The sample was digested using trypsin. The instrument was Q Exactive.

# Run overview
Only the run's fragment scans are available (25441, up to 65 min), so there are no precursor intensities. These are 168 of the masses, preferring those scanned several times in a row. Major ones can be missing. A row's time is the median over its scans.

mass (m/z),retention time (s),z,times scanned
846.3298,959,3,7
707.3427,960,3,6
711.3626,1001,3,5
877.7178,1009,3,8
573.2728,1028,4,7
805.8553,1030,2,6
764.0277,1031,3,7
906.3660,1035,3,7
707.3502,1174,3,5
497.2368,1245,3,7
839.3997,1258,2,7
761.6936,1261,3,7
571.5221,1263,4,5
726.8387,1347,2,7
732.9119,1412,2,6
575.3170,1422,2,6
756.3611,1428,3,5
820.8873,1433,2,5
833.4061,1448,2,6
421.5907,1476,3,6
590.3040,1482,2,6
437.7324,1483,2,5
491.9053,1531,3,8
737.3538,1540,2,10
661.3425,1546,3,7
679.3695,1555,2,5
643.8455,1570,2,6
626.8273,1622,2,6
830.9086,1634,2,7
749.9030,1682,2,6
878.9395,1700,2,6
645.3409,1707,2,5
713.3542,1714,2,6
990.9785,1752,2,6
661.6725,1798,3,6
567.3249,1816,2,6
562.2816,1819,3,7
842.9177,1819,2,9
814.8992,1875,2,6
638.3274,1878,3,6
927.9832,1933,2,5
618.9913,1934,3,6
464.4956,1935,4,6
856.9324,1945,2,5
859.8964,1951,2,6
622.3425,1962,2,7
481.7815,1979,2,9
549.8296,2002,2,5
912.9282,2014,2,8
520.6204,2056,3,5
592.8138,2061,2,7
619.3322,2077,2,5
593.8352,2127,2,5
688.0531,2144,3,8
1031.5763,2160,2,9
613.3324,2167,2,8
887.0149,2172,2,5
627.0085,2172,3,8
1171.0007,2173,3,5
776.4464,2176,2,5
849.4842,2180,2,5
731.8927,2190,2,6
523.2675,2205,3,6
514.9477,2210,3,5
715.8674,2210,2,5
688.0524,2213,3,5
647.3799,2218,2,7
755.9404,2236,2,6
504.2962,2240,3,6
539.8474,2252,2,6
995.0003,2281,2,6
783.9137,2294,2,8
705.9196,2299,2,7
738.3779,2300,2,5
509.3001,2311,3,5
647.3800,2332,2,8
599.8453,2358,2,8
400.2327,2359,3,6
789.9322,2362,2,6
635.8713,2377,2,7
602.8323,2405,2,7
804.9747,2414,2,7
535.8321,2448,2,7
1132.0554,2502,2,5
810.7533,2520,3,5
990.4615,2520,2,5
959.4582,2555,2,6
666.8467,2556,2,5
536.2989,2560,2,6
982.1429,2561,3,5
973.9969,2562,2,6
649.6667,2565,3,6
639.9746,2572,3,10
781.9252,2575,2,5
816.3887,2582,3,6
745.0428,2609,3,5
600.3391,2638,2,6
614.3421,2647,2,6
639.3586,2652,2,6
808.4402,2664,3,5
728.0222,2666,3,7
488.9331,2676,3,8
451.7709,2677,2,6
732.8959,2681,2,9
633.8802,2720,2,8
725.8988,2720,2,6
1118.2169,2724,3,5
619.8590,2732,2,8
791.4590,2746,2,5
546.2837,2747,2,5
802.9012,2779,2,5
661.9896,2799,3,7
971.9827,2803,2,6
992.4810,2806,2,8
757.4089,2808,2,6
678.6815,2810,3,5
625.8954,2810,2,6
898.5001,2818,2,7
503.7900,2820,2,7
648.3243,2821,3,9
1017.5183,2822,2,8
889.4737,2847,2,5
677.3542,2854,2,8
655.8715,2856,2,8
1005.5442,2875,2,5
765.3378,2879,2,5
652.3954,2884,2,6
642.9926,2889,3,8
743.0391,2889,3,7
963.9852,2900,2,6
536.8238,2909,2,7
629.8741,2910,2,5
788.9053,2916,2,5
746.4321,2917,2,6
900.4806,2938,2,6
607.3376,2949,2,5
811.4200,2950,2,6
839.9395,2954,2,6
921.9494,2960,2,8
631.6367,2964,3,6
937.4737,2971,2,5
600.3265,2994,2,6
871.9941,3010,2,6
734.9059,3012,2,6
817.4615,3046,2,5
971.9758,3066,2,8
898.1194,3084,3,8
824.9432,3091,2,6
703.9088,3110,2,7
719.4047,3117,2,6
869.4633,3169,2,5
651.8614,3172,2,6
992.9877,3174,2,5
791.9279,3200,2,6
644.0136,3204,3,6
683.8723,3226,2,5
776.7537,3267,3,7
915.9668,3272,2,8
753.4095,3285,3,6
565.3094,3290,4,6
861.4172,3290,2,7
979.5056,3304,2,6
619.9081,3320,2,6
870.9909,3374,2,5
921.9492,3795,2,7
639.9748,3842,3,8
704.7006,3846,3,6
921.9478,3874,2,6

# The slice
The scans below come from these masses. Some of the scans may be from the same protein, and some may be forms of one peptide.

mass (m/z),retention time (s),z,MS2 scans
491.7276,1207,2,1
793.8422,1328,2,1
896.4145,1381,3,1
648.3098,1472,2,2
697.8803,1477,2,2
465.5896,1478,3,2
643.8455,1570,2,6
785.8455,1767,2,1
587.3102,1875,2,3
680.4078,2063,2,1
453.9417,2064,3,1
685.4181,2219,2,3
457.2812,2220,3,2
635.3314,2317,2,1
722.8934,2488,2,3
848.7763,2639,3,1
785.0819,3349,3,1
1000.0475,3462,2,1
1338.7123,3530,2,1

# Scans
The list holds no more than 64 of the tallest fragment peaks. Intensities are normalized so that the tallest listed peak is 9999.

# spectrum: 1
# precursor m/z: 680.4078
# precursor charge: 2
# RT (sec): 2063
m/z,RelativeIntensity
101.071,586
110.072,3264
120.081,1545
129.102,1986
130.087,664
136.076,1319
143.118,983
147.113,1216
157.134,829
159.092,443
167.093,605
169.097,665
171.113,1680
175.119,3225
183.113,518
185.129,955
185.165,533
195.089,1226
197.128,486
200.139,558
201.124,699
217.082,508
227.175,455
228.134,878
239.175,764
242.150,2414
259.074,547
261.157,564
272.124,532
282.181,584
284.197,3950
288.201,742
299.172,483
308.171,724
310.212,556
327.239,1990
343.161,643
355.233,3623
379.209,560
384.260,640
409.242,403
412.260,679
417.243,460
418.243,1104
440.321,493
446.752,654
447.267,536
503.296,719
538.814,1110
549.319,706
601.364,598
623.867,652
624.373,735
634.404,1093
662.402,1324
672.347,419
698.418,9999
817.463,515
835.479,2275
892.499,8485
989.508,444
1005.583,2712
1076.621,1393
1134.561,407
First choice: LGLAIGHPALLER (confidence 99%)
Peak assignments: 110.072 imm. H | 143.118 a2 | 157.134 internal LA-28 | 167.093 internal GH-28 | 169.097 internal PA | 171.113 b2 | 175.119 y1 | 185.129 internal LA | 195.089 internal GH | 227.175 internal LL | 242.150 internal GLA | 282.181 internal PAL | 284.197 b3 | 308.171 internal IGH | 327.239 a4 | 355.233 b4 | 379.209 internal AIGH | 409.242 y7-18^2 | 417.243 y3 | 418.243 y7^2 | 446.752 y8^2 | 503.296 y9^2 | 538.814 y10^2 | 601.364 y5 | 623.867 y12^2 | 624.373 y12^2 M+1 | 634.404 a7 | 662.402 b7 | 698.418 y6 | 817.463 y7-18 | 835.479 y7 | 892.499 y8 | 1005.583 y9 | 1076.621 y10

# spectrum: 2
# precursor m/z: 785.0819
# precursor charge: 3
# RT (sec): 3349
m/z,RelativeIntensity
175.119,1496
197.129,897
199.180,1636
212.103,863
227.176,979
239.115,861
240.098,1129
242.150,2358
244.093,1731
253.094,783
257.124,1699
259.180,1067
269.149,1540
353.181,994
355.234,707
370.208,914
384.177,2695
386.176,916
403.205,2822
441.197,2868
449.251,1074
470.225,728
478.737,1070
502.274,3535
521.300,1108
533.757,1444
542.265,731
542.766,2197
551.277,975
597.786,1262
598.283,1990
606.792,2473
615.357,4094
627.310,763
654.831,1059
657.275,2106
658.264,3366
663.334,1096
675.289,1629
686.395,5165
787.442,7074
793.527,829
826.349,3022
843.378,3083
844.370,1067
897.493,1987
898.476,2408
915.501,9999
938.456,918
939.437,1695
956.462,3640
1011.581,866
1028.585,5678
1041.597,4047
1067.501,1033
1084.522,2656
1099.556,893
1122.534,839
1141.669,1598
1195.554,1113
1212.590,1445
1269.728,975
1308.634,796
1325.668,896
First choice: QFFHDPALQQLIQTALVNNR (confidence 99%)
Peak assignments: 175.119 y1 | 199.180 internal LI-28 | 227.176 internal LI | 242.150 internal LQ | 253.094 internal HD | 257.124 internal QQ | 355.234 internal QLI | 370.208 internal LQQ | 386.176 y3-17 | 403.205 y3 | 449.251 y8-18^2 | 470.225 b8-17^2 | 478.737 b8^2 | 502.274 y4 | 533.757 b9-18^2 | 542.766 b9^2 | 597.786 b10-18^2 | 598.283 b10-17^2 | 606.792 b10^2 | 615.357 y5 | 657.275 b5-18 | 658.264 b5-17 | 663.334 b11^2 | 675.289 b5 | 686.395 y6 | 787.442 y7 | 826.349 b7-17 | 843.378 b7 | 897.493 y16^2 | 898.476 y8-17 | 915.501 y8 | 938.456 b8-18 | 939.437 b8-17 | 956.462 b8 | 1028.585 y9 | 1067.501 b9-17 | 1084.522 b9 | 1141.669 y10 | 1195.554 b10-17 | 1212.590 b10 | 1269.728 y11 | 1308.634 b11-17 | 1325.668 b11

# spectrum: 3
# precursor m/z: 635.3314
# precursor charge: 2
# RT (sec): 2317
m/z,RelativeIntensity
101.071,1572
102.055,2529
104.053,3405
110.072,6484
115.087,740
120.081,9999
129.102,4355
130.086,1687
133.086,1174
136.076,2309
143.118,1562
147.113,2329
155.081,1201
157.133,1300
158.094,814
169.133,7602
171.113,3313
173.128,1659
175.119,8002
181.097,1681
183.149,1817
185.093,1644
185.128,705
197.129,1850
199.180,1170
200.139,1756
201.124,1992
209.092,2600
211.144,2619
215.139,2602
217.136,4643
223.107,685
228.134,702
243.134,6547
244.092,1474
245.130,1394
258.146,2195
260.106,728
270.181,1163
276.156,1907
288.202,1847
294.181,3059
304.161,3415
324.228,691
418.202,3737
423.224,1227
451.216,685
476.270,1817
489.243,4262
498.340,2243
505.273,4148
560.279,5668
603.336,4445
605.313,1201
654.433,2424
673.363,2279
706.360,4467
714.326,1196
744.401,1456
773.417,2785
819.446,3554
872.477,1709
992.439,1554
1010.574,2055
First choice: [Gln->pyro-Glu]-QPLELTETVEK (confidence 99%)
Peak assignments: 101.071 imm. Q | 102.055 imm. E | 129.102 y1-18 | 130.086 y1-17 | 147.113 y1 | 181.097 a2 | 209.092 b2 | 258.146 y2-18 | 276.156 y2 | 294.181 a3 | 423.224 a4 | 451.216 b4 | 476.270 y4 | 605.313 y5 | 706.360 y6 | 819.446 y7

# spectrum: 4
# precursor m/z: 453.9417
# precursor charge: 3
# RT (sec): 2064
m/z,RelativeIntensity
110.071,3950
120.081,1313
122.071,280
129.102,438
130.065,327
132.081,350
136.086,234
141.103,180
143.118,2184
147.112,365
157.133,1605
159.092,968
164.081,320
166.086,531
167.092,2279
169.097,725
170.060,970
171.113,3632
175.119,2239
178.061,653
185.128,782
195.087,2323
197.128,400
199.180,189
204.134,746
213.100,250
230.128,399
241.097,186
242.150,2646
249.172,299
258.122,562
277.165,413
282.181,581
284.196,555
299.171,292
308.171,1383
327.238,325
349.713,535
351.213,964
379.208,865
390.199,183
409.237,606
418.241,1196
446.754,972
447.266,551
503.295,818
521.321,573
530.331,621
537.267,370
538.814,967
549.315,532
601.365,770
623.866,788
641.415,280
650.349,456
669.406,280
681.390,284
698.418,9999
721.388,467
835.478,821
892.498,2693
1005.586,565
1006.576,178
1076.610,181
Same neutral mass as scan 1, at another charge and at about the same time. Recurring here: scan 1's y7^2, y8, y8^2, y9, y9^2, y10, y10^2 and y12^2.
First choice: LGLAIGHPALLER (confidence 99%)
Peak assignments: 110.071 imm. H | 141.103 internal PA-28 | 143.118 a2 | 157.133 internal LA-28 | 167.092 internal GH-28 | 169.097 internal PA | 171.113 b2 | 175.119 y1 | 185.128 internal LA | 195.087 internal GH | 242.150 internal GLA | 282.181 internal PAL | 284.196 b3 | 308.171 internal IGH | 349.713 y6^2 | 379.208 internal AIGH | 409.237 y7-18^2 | 418.241 y7^2 | 446.754 y8^2 | 503.295 y9^2 | 530.331 y4 | 538.814 y10^2 | 601.365 y5 | 623.866 y12^2 | 681.390 y6-17 | 698.418 y6 | 835.478 y7 | 892.498 y8 | 1005.586 y9 | 1076.610 y10

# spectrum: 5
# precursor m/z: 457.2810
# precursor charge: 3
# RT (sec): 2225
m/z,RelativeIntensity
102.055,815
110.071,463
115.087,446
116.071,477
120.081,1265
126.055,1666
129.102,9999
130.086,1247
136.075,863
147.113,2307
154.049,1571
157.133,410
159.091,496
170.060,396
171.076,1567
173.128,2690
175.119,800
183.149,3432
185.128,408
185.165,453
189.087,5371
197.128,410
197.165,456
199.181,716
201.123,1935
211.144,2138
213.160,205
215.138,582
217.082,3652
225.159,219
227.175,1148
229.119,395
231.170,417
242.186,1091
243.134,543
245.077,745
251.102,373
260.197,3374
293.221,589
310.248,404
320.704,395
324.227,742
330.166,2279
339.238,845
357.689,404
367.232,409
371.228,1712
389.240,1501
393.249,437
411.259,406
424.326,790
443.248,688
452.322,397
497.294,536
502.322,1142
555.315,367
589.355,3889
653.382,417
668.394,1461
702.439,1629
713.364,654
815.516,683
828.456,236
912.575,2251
First choice: SEIKPLLSIELK (confidence 99%)
Peak assignments: 102.055 imm. E | 129.102 y1-18 | 130.086 y1-17 | 147.113 y1 | 173.128 internal LS-28 | 183.149 internal PL-28 | 189.087 a2 | 199.181 internal LL-28 | 201.123 internal LS | 211.144 internal PL | 215.138 internal EI-28 | 217.082 b2 | 227.175 internal LL | 242.186 y2-18 | 243.134 internal EI | 260.197 y2 | 324.227 internal PLL | 330.166 b3 | 339.238 internal IKP | 371.228 y3-18 | 389.240 y3 | 411.259 internal PLLS | 443.248 internal LSIE | 452.322 internal IKPL | 502.322 y4 | 555.315 b5 | 589.355 y5 | 653.382 internal PLLSIE | 668.394 b6 | 702.439 y6 | 815.516 y7 | 912.575 y8

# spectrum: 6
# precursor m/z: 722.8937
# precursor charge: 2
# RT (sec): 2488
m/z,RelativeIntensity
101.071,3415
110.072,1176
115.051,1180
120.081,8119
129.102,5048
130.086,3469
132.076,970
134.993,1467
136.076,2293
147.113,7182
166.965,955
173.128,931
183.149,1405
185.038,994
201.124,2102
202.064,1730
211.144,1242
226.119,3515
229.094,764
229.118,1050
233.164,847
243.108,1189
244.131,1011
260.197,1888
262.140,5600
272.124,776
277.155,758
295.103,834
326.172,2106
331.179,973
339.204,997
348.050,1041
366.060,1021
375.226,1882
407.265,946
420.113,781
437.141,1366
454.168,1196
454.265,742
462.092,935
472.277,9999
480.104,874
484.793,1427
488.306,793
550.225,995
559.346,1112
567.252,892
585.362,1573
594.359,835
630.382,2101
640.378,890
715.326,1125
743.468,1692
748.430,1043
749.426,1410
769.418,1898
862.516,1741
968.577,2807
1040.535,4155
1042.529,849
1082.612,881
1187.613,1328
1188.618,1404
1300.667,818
First choice: GGQNNLLYLPLDK (confidence 99%)
Peak assignments: 101.071 imm. Q | 115.051 b2 | 129.102 y1-18 | 130.086 y1-17 | 136.076 imm. Y | 147.113 y1 | 243.108 b3 | 244.131 y2-18 | 262.140 y2 | 326.172 internal PLD | 375.226 y3 | 454.168 b5-17 | 454.265 y4-18 | 472.277 y4 | 567.252 b6-17 | 585.362 y5 | 748.430 y6

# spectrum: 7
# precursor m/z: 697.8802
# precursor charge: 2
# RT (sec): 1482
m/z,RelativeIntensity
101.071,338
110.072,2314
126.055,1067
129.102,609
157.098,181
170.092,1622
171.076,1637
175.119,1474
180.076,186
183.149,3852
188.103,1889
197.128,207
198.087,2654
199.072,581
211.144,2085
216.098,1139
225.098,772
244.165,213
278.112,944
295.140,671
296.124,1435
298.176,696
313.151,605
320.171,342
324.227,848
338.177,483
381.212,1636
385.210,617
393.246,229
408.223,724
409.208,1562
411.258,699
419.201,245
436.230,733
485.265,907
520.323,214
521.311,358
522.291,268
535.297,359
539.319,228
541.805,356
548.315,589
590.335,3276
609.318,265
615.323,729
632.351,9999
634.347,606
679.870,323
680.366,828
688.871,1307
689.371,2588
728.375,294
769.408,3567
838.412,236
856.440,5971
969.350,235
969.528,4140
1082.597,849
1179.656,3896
First choice: QSPILSHPVFNR (confidence 99%)
Peak assignments: 101.071 a1 | 110.072 imm. H | 175.119 y1 | 183.149 internal PI-28 | 188.103 a2 | 197.128 internal PV | 198.087 b2-18 | 199.072 b2-17 | 211.144 internal PI | 216.098 b2 | 225.098 internal SH | 295.140 b3-18 | 296.124 b3-17 | 298.176 internal SPI | 313.151 b3 | 324.227 internal PIL | 385.210 y6^2 | 408.223 b4-18 | 409.208 b4-17 | 411.258 internal SPIL | 419.201 y3-17 | 436.230 y3 | 485.265 y8^2 | 521.311 b5-18 | 522.291 b5-17 | 535.297 y4 | 539.319 b5 | 541.805 y9^2 | 548.315 internal PILSH | 590.335 y10^2 | 609.318 b6-17 | 615.323 y5-17 | 632.351 y5 | 688.871 parent-18^2 | 689.371 parent-17^2 | 769.408 y6 | 856.440 y7 | 969.528 y8 | 1082.597 y9 | 1179.656 y10

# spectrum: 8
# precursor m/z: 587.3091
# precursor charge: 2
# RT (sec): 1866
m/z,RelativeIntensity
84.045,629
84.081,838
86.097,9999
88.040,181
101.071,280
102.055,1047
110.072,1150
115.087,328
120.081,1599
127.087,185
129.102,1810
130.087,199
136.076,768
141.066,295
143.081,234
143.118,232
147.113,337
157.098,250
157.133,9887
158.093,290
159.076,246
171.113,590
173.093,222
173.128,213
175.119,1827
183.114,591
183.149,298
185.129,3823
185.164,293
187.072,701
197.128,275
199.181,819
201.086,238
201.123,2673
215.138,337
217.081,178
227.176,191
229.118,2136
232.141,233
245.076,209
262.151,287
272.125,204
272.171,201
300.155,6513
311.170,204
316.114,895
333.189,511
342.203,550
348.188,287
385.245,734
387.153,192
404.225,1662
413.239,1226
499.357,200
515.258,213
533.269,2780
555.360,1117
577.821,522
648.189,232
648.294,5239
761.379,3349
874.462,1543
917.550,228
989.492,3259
First choice: AIDLIDEAASR (confidence 99%)
Peak assignments: 84.045 imm. E-18 | 86.097 imm. L/I | 88.040 imm. D | 102.055 imm. E | 115.087 internal AA-28 | 141.066 internal AS-18 | 143.081 internal AA | 157.133 a2 | 158.093 y1-17 | 159.076 internal AS | 173.093 internal EA-28 | 175.119 y1 | 185.129 b2 | 199.181 internal LI-28 | 201.086 internal EA | 201.123 internal ID-28 | 217.081 internal DE-28 | 227.176 internal LI | 229.118 internal ID | 245.076 internal DE | 262.151 y2 | 272.125 internal EAA | 300.155 b3 | 316.114 internal DEA | 333.189 y3 | 342.203 internal IDL | 385.245 a4 | 387.153 internal DEAA | 404.225 y4 | 413.239 b4 | 515.258 y5-18 | 533.269 y5 | 648.294 y6 | 761.379 y7 | 874.462 y8 | 989.492 y9

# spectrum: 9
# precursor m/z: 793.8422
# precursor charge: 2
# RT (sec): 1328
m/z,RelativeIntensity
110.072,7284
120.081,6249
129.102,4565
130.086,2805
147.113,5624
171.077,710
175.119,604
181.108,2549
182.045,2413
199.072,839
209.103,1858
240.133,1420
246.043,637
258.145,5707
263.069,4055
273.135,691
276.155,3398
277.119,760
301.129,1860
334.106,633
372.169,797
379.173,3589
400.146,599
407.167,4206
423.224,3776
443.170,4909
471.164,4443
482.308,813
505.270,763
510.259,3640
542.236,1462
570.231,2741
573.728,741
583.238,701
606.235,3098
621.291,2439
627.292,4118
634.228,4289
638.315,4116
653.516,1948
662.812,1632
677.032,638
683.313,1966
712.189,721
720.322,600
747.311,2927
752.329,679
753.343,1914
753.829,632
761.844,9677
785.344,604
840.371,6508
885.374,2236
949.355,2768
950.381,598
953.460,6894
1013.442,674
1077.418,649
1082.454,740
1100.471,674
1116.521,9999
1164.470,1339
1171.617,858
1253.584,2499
First choice: DM[Oxidation]AHYISDQSFEK (confidence 99%)
Peak assignments: 110.072 imm. H | 120.081 imm. F | 129.102 y1-18 | 130.086 y1-17 | 147.113 y1 | 181.108 internal AH-28 | 199.072 b2-64 | 209.103 internal AH | 258.145 y2-18 | 263.069 b2 | 273.135 internal HY-28 | 276.155 y2 | 277.119 internal FE | 301.129 internal HY | 334.106 b3 | 372.169 internal AHY | 407.167 b4-64 | 423.224 y3 | 443.170 a4 | 471.164 b4 | 510.259 y4 | 570.231 b5-64 | 573.728 b10-18^2 | 606.235 a5 | 621.291 y5-17 | 627.292 y10^2 | 634.228 b5 | 638.315 y5 | 662.812 y11^2 | 683.313 b6-64 | 747.311 b6 | 753.343 y6 | 761.844 parent-64^2 | 840.371 y7 | 885.374 b8-64 | 953.460 y8 | 1077.418 b9 | 1116.521 y9 | 1164.470 b10 | 1253.584 y10

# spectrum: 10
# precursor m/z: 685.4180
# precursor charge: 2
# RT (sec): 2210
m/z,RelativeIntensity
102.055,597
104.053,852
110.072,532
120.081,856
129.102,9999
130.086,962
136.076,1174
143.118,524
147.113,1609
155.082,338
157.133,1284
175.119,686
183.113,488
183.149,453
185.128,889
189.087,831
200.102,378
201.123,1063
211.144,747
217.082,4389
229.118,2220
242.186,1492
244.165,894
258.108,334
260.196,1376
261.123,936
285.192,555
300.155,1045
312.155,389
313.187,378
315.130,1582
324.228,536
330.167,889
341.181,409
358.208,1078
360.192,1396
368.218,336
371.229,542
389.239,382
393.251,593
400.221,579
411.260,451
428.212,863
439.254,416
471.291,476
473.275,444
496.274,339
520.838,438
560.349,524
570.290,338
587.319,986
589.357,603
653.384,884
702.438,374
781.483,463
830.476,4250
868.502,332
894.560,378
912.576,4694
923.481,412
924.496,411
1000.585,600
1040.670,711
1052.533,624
Same neutral mass as scan 5, at another charge and at about the same time. Shared peaks include that scan's b2, b3, y1, y2, y3, y5, y6 and y8.
First choice: SEIKPLLSIELK (confidence 99%)
Peak assignments: 102.055 imm. E | 129.102 y1-18 | 130.086 y1-17 | 147.113 y1 | 189.087 a2 | 217.082 b2 | 242.186 y2-18 | 260.196 y2 | 312.155 b3-18 | 324.228 internal PLL | 330.167 b3 | 371.229 y3-18 | 389.239 y3 | 411.260 internal PLLS | 520.838 y9^2 | 589.357 y5 | 653.384 internal PLLSIE | 702.438 y6 | 781.483 b7 | 894.560 y8-18 | 912.576 y8 | 1040.670 y9

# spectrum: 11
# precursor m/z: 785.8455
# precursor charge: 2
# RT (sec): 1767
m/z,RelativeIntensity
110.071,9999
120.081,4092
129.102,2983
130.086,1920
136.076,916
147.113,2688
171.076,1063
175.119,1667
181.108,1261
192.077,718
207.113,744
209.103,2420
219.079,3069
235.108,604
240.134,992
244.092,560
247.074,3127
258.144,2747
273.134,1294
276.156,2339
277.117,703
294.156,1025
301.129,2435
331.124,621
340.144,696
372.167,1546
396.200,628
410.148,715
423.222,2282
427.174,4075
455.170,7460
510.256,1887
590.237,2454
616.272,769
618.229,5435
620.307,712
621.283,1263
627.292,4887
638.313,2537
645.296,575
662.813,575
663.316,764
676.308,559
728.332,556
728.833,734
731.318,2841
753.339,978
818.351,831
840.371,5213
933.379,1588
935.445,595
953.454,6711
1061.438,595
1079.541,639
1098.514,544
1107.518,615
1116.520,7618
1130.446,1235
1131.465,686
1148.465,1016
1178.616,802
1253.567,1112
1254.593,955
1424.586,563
Compared with scan 9, the neutral mass is about 15.99 Da lighter. The peaks in common include that scan's y5, y6, y7, y8, y9, y10, y10^2 and y11^2. Moved by the same mass: that scan's b2 to 247.074, b4 to 455.170, b5 to 618.229, b6 to 731.318, b9 to 1061.438.
First choice: DMAHYISDQSFEK (confidence 99%)
Peak assignments: 110.071 imm. H | 120.081 imm. F | 129.102 y1-18 | 130.086 y1-17 | 136.076 imm. Y | 147.113 y1 | 181.108 internal AH-28 | 207.113 internal SF-28 | 209.103 internal AH | 219.079 a2 | 235.108 internal SF | 244.092 internal DQ | 247.074 b2 | 258.144 y2-18 | 273.134 internal HY-28 | 276.156 y2 | 277.117 internal FE | 301.129 internal HY | 331.124 internal SDQ | 340.144 internal MAH | 372.167 internal AHY | 423.222 y3 | 427.174 a4 | 455.170 b4 | 510.256 y4 | 590.237 a5 | 618.229 b5 | 620.307 y5-18 | 621.283 y5-17 | 627.292 y10^2 | 638.313 y5 | 662.813 y11^2 | 663.316 y11^2 M+1 | 728.332 y12^2 | 728.833 y12^2 M+1 | 731.318 b6 | 753.339 y6 | 818.351 b7 | 840.371 y7 | 933.379 b8 | 935.445 y8-18 | 953.454 y8 | 1061.438 b9 | 1098.514 y9-18 | 1116.520 y9 | 1130.446 b10-18 | 1148.465 b10 | 1253.567 y10 | 1424.586 b12

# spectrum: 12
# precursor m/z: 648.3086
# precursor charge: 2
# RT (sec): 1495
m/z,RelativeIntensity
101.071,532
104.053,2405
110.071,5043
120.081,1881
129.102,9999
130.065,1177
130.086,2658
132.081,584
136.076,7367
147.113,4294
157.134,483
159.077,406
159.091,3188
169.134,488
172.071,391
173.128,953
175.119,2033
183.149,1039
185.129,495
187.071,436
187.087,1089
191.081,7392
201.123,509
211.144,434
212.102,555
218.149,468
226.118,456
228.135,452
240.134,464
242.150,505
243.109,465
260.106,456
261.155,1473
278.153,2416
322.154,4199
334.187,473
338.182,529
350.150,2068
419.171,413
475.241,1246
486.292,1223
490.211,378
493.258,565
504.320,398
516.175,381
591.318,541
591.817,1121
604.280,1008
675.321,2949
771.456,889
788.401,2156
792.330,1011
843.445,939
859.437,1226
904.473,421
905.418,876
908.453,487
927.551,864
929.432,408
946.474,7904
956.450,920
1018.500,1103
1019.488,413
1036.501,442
First choice: YWSAIAEHYR (confidence 90%)
Peak assignments: 110.071 imm. H | 136.076 imm. Y | 157.134 internal AI-28 | 159.077 internal SA | 159.091 imm. W | 175.119 y1 | 185.129 internal AI | 322.154 a2 | 338.182 y2 | 350.150 b2 | 419.171 b3-18 | 475.241 y3 | 490.211 b4-18 | 604.280 y4 | 675.321 y5 | 788.401 y6 | 859.437 y7 | 946.474 y8

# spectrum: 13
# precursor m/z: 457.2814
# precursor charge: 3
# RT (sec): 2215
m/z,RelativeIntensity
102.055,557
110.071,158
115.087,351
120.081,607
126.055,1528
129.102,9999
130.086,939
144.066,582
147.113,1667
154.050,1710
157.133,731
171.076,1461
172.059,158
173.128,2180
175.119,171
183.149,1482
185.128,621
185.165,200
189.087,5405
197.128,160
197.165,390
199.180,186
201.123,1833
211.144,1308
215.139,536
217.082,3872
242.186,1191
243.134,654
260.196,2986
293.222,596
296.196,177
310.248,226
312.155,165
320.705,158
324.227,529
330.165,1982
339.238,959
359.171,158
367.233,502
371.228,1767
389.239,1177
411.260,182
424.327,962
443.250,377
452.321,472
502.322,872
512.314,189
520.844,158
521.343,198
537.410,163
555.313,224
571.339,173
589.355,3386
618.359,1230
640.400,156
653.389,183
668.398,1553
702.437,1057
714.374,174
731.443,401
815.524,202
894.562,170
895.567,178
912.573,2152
The same neutral mass as scan 10, in a different charge state and at about the same time. Shared peaks include that scan's b3, y1, y2, y3, y5, y6, y8 and y9^2.
First choice: SEIKPLLSIELK (confidence 99%)
Peak assignments: 102.055 imm. E | 129.102 y1-18 | 130.086 y1-17 | 147.113 y1 | 173.128 internal LS-28 | 183.149 internal PL-28 | 189.087 a2 | 201.123 internal LS | 211.144 internal PL | 215.139 internal EI-28 | 217.082 b2 | 242.186 y2-18 | 243.134 internal EI | 260.196 y2 | 312.155 b3-18 | 324.227 internal PLL | 330.165 b3 | 339.238 internal IKP | 371.228 y3-18 | 389.239 y3 | 411.260 internal PLLS | 443.250 internal LSIE | 452.321 internal IKPL | 502.322 y4 | 520.844 y9^2 | 521.343 y9^2 M+1 | 555.313 b5 | 571.339 y5-18 | 589.355 y5 | 640.400 a6 | 653.389 internal PLLSIE | 668.398 b6 | 702.437 y6 | 815.524 y7 | 894.562 y8-18 | 895.567 y8-18 M+1 | 912.573 y8

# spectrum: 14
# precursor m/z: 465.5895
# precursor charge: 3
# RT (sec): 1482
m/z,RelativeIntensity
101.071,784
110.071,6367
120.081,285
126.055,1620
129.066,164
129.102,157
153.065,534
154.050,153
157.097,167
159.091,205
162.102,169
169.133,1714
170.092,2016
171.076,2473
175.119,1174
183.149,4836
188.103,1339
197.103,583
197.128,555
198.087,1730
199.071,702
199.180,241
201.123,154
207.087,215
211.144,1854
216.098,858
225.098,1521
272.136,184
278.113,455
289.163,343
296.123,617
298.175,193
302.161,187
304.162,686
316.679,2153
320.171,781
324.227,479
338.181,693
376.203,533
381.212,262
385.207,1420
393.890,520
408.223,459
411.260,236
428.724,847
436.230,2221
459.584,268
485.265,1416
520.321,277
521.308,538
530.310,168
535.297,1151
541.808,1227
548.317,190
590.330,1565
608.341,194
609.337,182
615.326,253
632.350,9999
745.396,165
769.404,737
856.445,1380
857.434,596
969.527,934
The same neutral mass as scan 7, in a different charge state and at about the same time. The peaks in common include that scan's y5, y6, y6^2, y7, y8, y8^2, y9^2 and y10^2.
First choice: QSPILSHPVFNR (confidence 99%)
Peak assignments: 101.071 a1 | 110.071 imm. H | 120.081 imm. F | 169.133 internal PV-28 | 175.119 y1 | 183.149 internal PI-28 | 188.103 a2 | 197.103 internal SH-28 | 197.128 internal PV | 198.087 b2-18 | 199.071 b2-17 | 201.123 internal LS | 207.087 internal SH-18 | 211.144 internal PI | 216.098 b2 | 225.098 internal SH | 272.136 y2-17 | 289.163 y2 | 296.123 b3-17 | 298.175 internal SPI | 316.679 y5^2 | 320.171 internal LSH-18 | 324.227 internal PIL | 338.181 internal LSH | 385.207 y6^2 | 393.890 y10^3 | 408.223 b4-18 | 411.260 internal SPIL | 428.724 y7^2 | 436.230 y3 | 459.584 parent-18^3 | 485.265 y8^2 | 521.308 b5-18 | 535.297 y4 | 541.808 y9^2 | 548.317 internal PILSH | 590.330 y10^2 | 608.341 b6-18 | 615.326 y5-17 | 632.350 y5 | 745.396 b7-18 | 769.404 y6 | 856.445 y7 | 969.527 y8

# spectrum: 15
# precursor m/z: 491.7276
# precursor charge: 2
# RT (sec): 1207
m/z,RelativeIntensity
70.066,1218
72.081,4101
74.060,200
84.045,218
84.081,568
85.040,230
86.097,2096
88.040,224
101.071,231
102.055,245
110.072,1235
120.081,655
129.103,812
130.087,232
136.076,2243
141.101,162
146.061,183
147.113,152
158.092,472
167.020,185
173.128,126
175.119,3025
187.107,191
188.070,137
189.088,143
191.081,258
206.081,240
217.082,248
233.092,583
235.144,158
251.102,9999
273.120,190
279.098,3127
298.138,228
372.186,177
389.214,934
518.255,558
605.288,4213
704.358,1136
First choice: DYVSEVDR (confidence 99%)
Peak assignments: 72.081 imm. V | 84.045 imm. E-18 | 88.040 a1 | 102.055 imm. E | 136.076 imm. Y | 158.092 y1-17 | 175.119 y1 | 187.107 internal VS | 189.088 internal SE-28 | 217.082 internal SE | 251.102 a2 | 273.120 y2-17 | 279.098 b2 | 372.186 y3-17 | 389.214 y3 | 518.255 y4 | 605.288 y5 | 704.358 y6

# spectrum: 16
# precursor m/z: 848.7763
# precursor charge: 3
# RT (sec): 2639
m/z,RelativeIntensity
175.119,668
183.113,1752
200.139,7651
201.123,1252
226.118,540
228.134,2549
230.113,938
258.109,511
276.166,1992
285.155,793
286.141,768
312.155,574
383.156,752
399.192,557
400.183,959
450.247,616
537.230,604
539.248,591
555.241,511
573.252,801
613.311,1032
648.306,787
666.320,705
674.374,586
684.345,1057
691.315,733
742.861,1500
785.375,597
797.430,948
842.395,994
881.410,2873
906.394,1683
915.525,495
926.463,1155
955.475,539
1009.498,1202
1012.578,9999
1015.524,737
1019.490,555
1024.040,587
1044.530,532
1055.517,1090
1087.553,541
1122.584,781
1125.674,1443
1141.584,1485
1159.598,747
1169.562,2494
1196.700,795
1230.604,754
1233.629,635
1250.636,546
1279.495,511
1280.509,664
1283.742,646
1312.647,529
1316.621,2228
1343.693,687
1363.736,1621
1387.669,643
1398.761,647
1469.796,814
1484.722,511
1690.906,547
First choice: NIGDVGNLANNVLQLKPHNAGVDTA (confidence 90%)
Peak assignments: 200.139 a2 | 228.134 b2 | 285.155 b3 | 286.141 internal IGD | 383.156 b4-17 | 400.183 b4 | 539.248 b6-17 | 881.410 y9 | 1009.498 y10 | 1122.584 y11 | 1233.629 y12-17 | 1250.636 y12 | 1363.736 y13 | 1690.906 y16

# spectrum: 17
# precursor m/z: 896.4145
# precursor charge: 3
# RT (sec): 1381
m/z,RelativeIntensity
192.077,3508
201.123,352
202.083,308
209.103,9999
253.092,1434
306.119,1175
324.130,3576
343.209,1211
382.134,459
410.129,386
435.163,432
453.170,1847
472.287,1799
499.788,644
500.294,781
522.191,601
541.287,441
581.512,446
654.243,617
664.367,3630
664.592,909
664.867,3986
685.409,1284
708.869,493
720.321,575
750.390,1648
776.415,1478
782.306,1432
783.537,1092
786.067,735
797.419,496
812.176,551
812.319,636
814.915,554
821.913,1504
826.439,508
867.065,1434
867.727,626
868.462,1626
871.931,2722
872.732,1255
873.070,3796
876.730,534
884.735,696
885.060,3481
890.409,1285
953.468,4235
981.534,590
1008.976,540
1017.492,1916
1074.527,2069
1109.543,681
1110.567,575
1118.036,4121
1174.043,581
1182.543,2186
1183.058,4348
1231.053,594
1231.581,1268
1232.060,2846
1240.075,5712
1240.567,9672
First choice: AHDESNQYNEGDTVEIAEGRPISR (confidence 99%)
Peak assignments: 201.123 internal TV | 202.083 internal SN | 209.103 b2 | 253.092 internal HD | 306.119 b3-18 | 324.130 b3 | 343.209 y6^2 | 382.134 internal HDE | 435.163 b4-18 | 453.170 b4 | 472.287 y4 | 499.788 y9^2 | 500.294 y9^2 M+1 | 522.191 b5-18 | 654.243 b6 | 664.367 y12^2 | 664.867 y12^2 M+1 | 685.409 y6 | 750.390 y14^2 | 782.306 b7 | 797.419 y7-17 | 814.915 y15^2 | 868.462 y8-17 | 871.931 y16^2 | 872.732 y23^3 | 873.070 y23^3 M+1 | 890.409 parent-18^3 | 953.468 y17^2 | 981.534 y9-17 | 1008.976 y18-17^2 | 1017.492 y18^2 | 1074.527 y19^2 | 1109.543 y20-17^2 | 1118.036 y20^2 | 1174.043 y21-17^2 | 1182.543 y21^2 | 1231.053 y22-18^2 | 1240.075 y22^2 | 1240.567 y22^2 M+1

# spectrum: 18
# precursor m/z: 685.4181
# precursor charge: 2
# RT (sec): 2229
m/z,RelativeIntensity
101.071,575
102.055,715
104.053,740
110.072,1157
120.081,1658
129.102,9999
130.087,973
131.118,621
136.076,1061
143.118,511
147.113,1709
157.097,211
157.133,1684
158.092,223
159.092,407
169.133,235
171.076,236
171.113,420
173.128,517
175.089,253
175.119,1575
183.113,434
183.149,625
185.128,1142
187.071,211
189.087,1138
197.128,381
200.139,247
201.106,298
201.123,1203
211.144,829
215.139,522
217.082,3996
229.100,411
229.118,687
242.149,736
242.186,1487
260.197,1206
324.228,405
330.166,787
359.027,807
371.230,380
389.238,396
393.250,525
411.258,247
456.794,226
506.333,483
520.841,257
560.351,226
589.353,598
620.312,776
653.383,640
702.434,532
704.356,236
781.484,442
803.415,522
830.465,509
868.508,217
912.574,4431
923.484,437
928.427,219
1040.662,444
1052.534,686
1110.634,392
The same precursor as scan 10 and at about the same time. The peaks in common include that scan's y1, y2, y3, y5, y6, y8, y9 and y9^2.
First choice: SEIKPLLSIELK (confidence 99%)
Peak assignments: 102.055 imm. E | 129.102 y1-18 | 130.087 y1-17 | 147.113 y1 | 189.087 a2 | 217.082 b2 | 242.186 y2-18 | 260.197 y2 | 324.228 internal PLL | 330.166 b3 | 371.230 y3-18 | 389.238 y3 | 411.258 internal PLLS | 456.794 y8^2 | 520.841 y9^2 | 589.353 y5 | 653.383 internal PLLSIE | 702.434 y6 | 781.484 b7 | 868.508 b8 | 912.574 y8 | 1040.662 y9 | 1110.634 b10

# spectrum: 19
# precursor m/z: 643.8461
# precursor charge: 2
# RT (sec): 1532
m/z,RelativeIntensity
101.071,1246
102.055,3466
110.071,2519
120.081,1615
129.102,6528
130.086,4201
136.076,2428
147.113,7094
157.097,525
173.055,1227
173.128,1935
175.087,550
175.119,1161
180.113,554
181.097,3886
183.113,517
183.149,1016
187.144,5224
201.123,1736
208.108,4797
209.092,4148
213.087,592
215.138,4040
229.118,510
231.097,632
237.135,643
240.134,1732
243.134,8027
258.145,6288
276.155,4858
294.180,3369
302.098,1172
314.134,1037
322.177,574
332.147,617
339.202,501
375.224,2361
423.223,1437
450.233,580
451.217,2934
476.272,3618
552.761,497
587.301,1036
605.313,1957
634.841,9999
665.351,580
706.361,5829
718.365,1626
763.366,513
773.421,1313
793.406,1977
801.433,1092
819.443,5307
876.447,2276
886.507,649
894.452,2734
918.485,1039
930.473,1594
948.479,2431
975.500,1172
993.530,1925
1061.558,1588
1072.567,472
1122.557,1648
Relative to scan 3, the neutral mass is about 17.03 Da heavier. Recurring here: scan 3's y1, y2, y4, y5, y6 and y7.
First choice: QPLELTETVEK (confidence 99%)
Peak assignments: 101.071 a1 | 102.055 imm. E | 129.102 y1-18 | 130.086 y1-17 | 147.113 y1 | 173.128 internal TV-28 | 183.113 internal TV-18 | 187.144 internal LT-28 | 201.123 internal TV | 208.108 b2-18 | 209.092 b2-17 | 213.087 internal TE-18 | 215.138 internal LT | 229.118 internal VE | 231.097 internal TE | 243.134 internal LE | 258.145 y2-18 | 276.155 y2 | 314.134 internal TET-18 | 322.177 b3-17 | 332.147 internal TET | 339.202 b3 | 375.224 y3 | 450.233 b4-18 | 451.217 b4-17 | 476.272 y4 | 587.301 y5-18 | 605.313 y5 | 634.841 parent-18^2 | 665.351 b6-17 | 706.361 y6 | 793.406 b7-18 | 801.433 y7-18 | 819.443 y7 | 894.452 b8-18 | 930.473 y8-18 | 948.479 y8 | 993.530 b9-18 | 1122.557 b10-18

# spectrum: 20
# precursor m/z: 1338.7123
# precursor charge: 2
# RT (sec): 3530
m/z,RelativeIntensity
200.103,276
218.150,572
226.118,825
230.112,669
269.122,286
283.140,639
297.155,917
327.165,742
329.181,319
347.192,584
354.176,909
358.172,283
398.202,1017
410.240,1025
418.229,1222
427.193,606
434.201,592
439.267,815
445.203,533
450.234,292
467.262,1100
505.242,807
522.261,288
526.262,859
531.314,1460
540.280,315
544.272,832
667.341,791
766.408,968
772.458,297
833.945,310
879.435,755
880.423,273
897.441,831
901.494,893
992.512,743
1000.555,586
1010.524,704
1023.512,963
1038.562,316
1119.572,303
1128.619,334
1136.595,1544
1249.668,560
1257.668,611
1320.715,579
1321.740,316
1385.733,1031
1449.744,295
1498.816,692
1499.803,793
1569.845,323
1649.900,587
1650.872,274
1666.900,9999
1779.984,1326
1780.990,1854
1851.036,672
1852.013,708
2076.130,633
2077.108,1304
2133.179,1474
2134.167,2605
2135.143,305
First choice: SAAQSVGPQALPALQEQVEQIIAEAK (confidence 50%) or SAAQSVGPQALPALQEQVEQILAEAK (confidence 50%)
Leucine and isoleucine cannot be told apart here.
Peak assignments for the leading candidate: 200.103 internal AQ | 218.150 y2 | 226.118 internal PQ | 230.112 b3 | 283.140 internal GPQ | 297.155 internal PQA | 329.181 y3-18 | 347.192 y3 | 354.176 internal GPQA | 358.172 b4 | 410.240 internal PQAL | 418.229 y4 | 427.193 b5-18 | 445.203 b5 | 526.262 b6-18 | 531.314 y5 | 544.272 b6 | 667.341 internal PALQEQ | 772.458 y7 | 833.945 y15^2 | 879.435 b10-18 | 880.423 b10-17 | 897.441 b10 | 901.494 y8 | 992.512 b11-18 | 1000.555 y9 | 1010.524 b11 | 1038.562 y19^2 | 1128.619 y10 | 1257.668 y11 | 1385.733 y12 | 1498.816 y13 | 1569.845 y14 | 1666.900 y15 | 1779.984 y16 | 1780.990 y16 M+1 | 1851.036 y17 | 2076.130 y19 | 2133.179 y20 | 2134.167 y20 M+1

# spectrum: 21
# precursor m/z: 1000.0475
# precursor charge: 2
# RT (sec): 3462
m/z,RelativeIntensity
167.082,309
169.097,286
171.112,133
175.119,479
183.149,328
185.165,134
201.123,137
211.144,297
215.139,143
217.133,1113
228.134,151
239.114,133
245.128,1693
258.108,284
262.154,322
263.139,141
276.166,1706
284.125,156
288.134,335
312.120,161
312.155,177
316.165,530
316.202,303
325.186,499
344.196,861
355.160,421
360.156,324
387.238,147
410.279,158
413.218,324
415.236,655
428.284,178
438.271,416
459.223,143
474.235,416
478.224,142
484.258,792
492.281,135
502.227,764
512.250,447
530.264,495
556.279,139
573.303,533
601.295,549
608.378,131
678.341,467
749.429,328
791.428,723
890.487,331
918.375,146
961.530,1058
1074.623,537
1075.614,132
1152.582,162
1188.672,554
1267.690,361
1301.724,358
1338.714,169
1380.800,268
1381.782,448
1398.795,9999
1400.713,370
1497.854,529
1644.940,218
First choice: ADAPFVPLNIAVLTVSDTR (confidence 99%)
Peak assignments: 169.097 internal AP | 171.112 internal AV | 175.119 y1 | 183.149 internal PL-28 | 201.123 internal TV | 211.144 internal PL | 215.139 internal LT | 217.133 internal PF-28 | 228.134 internal LN | 245.128 internal PF | 258.108 b3 | 276.166 y2 | 284.125 internal DAP | 316.165 internal APF | 325.186 internal PLN | 344.196 internal PFV | 355.160 b4 | 415.236 internal APFV | 438.271 internal PLNI | 474.235 a5 | 478.224 y4 | 502.227 b5 | 573.303 a6 | 601.295 b6 | 608.378 internal PLNIAV | 678.341 y6 | 749.429 y14^2 | 791.428 y7 | 890.487 y8 | 961.530 y9 | 1074.623 y10 | 1188.672 y11 | 1301.724 y12 | 1380.800 y13-18 | 1381.782 y13-17 | 1398.795 y13 | 1497.854 y14 | 1644.940 y15

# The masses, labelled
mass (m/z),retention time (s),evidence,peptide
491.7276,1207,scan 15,DYVSEVDR
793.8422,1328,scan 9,DM[Oxidation]AHYISDQSFEK
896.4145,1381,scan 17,AHDESNQYNEGDTVEIAEGRPISR
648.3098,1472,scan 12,YWSAIAEHYR
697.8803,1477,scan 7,QSPILSHPVFNR
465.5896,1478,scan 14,QSPILSHPVFNR
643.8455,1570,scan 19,QPLELTETVEK
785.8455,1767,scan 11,DMAHYISDQSFEK
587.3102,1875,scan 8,AIDLIDEAASR
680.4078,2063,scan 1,LGLAIGHPALLER
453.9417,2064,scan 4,LGLAIGHPALLER
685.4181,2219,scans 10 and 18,SEIKPLLSIELK
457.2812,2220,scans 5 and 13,SEIKPLLSIELK
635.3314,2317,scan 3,[Gln->pyro-Glu]-QPLELTETVEK
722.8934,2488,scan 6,GGQNNLLYLPLDK
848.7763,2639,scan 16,NIGDVGNLANNVLQLKPHNAGVDTA
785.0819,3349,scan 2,QFFHDPALQQLIQTALVNNR
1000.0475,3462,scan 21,ADAPFVPLNIAVLTVSDTR
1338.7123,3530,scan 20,SAAQSVGPQALPALQEQVEQIIAEAK (I or L uncertain)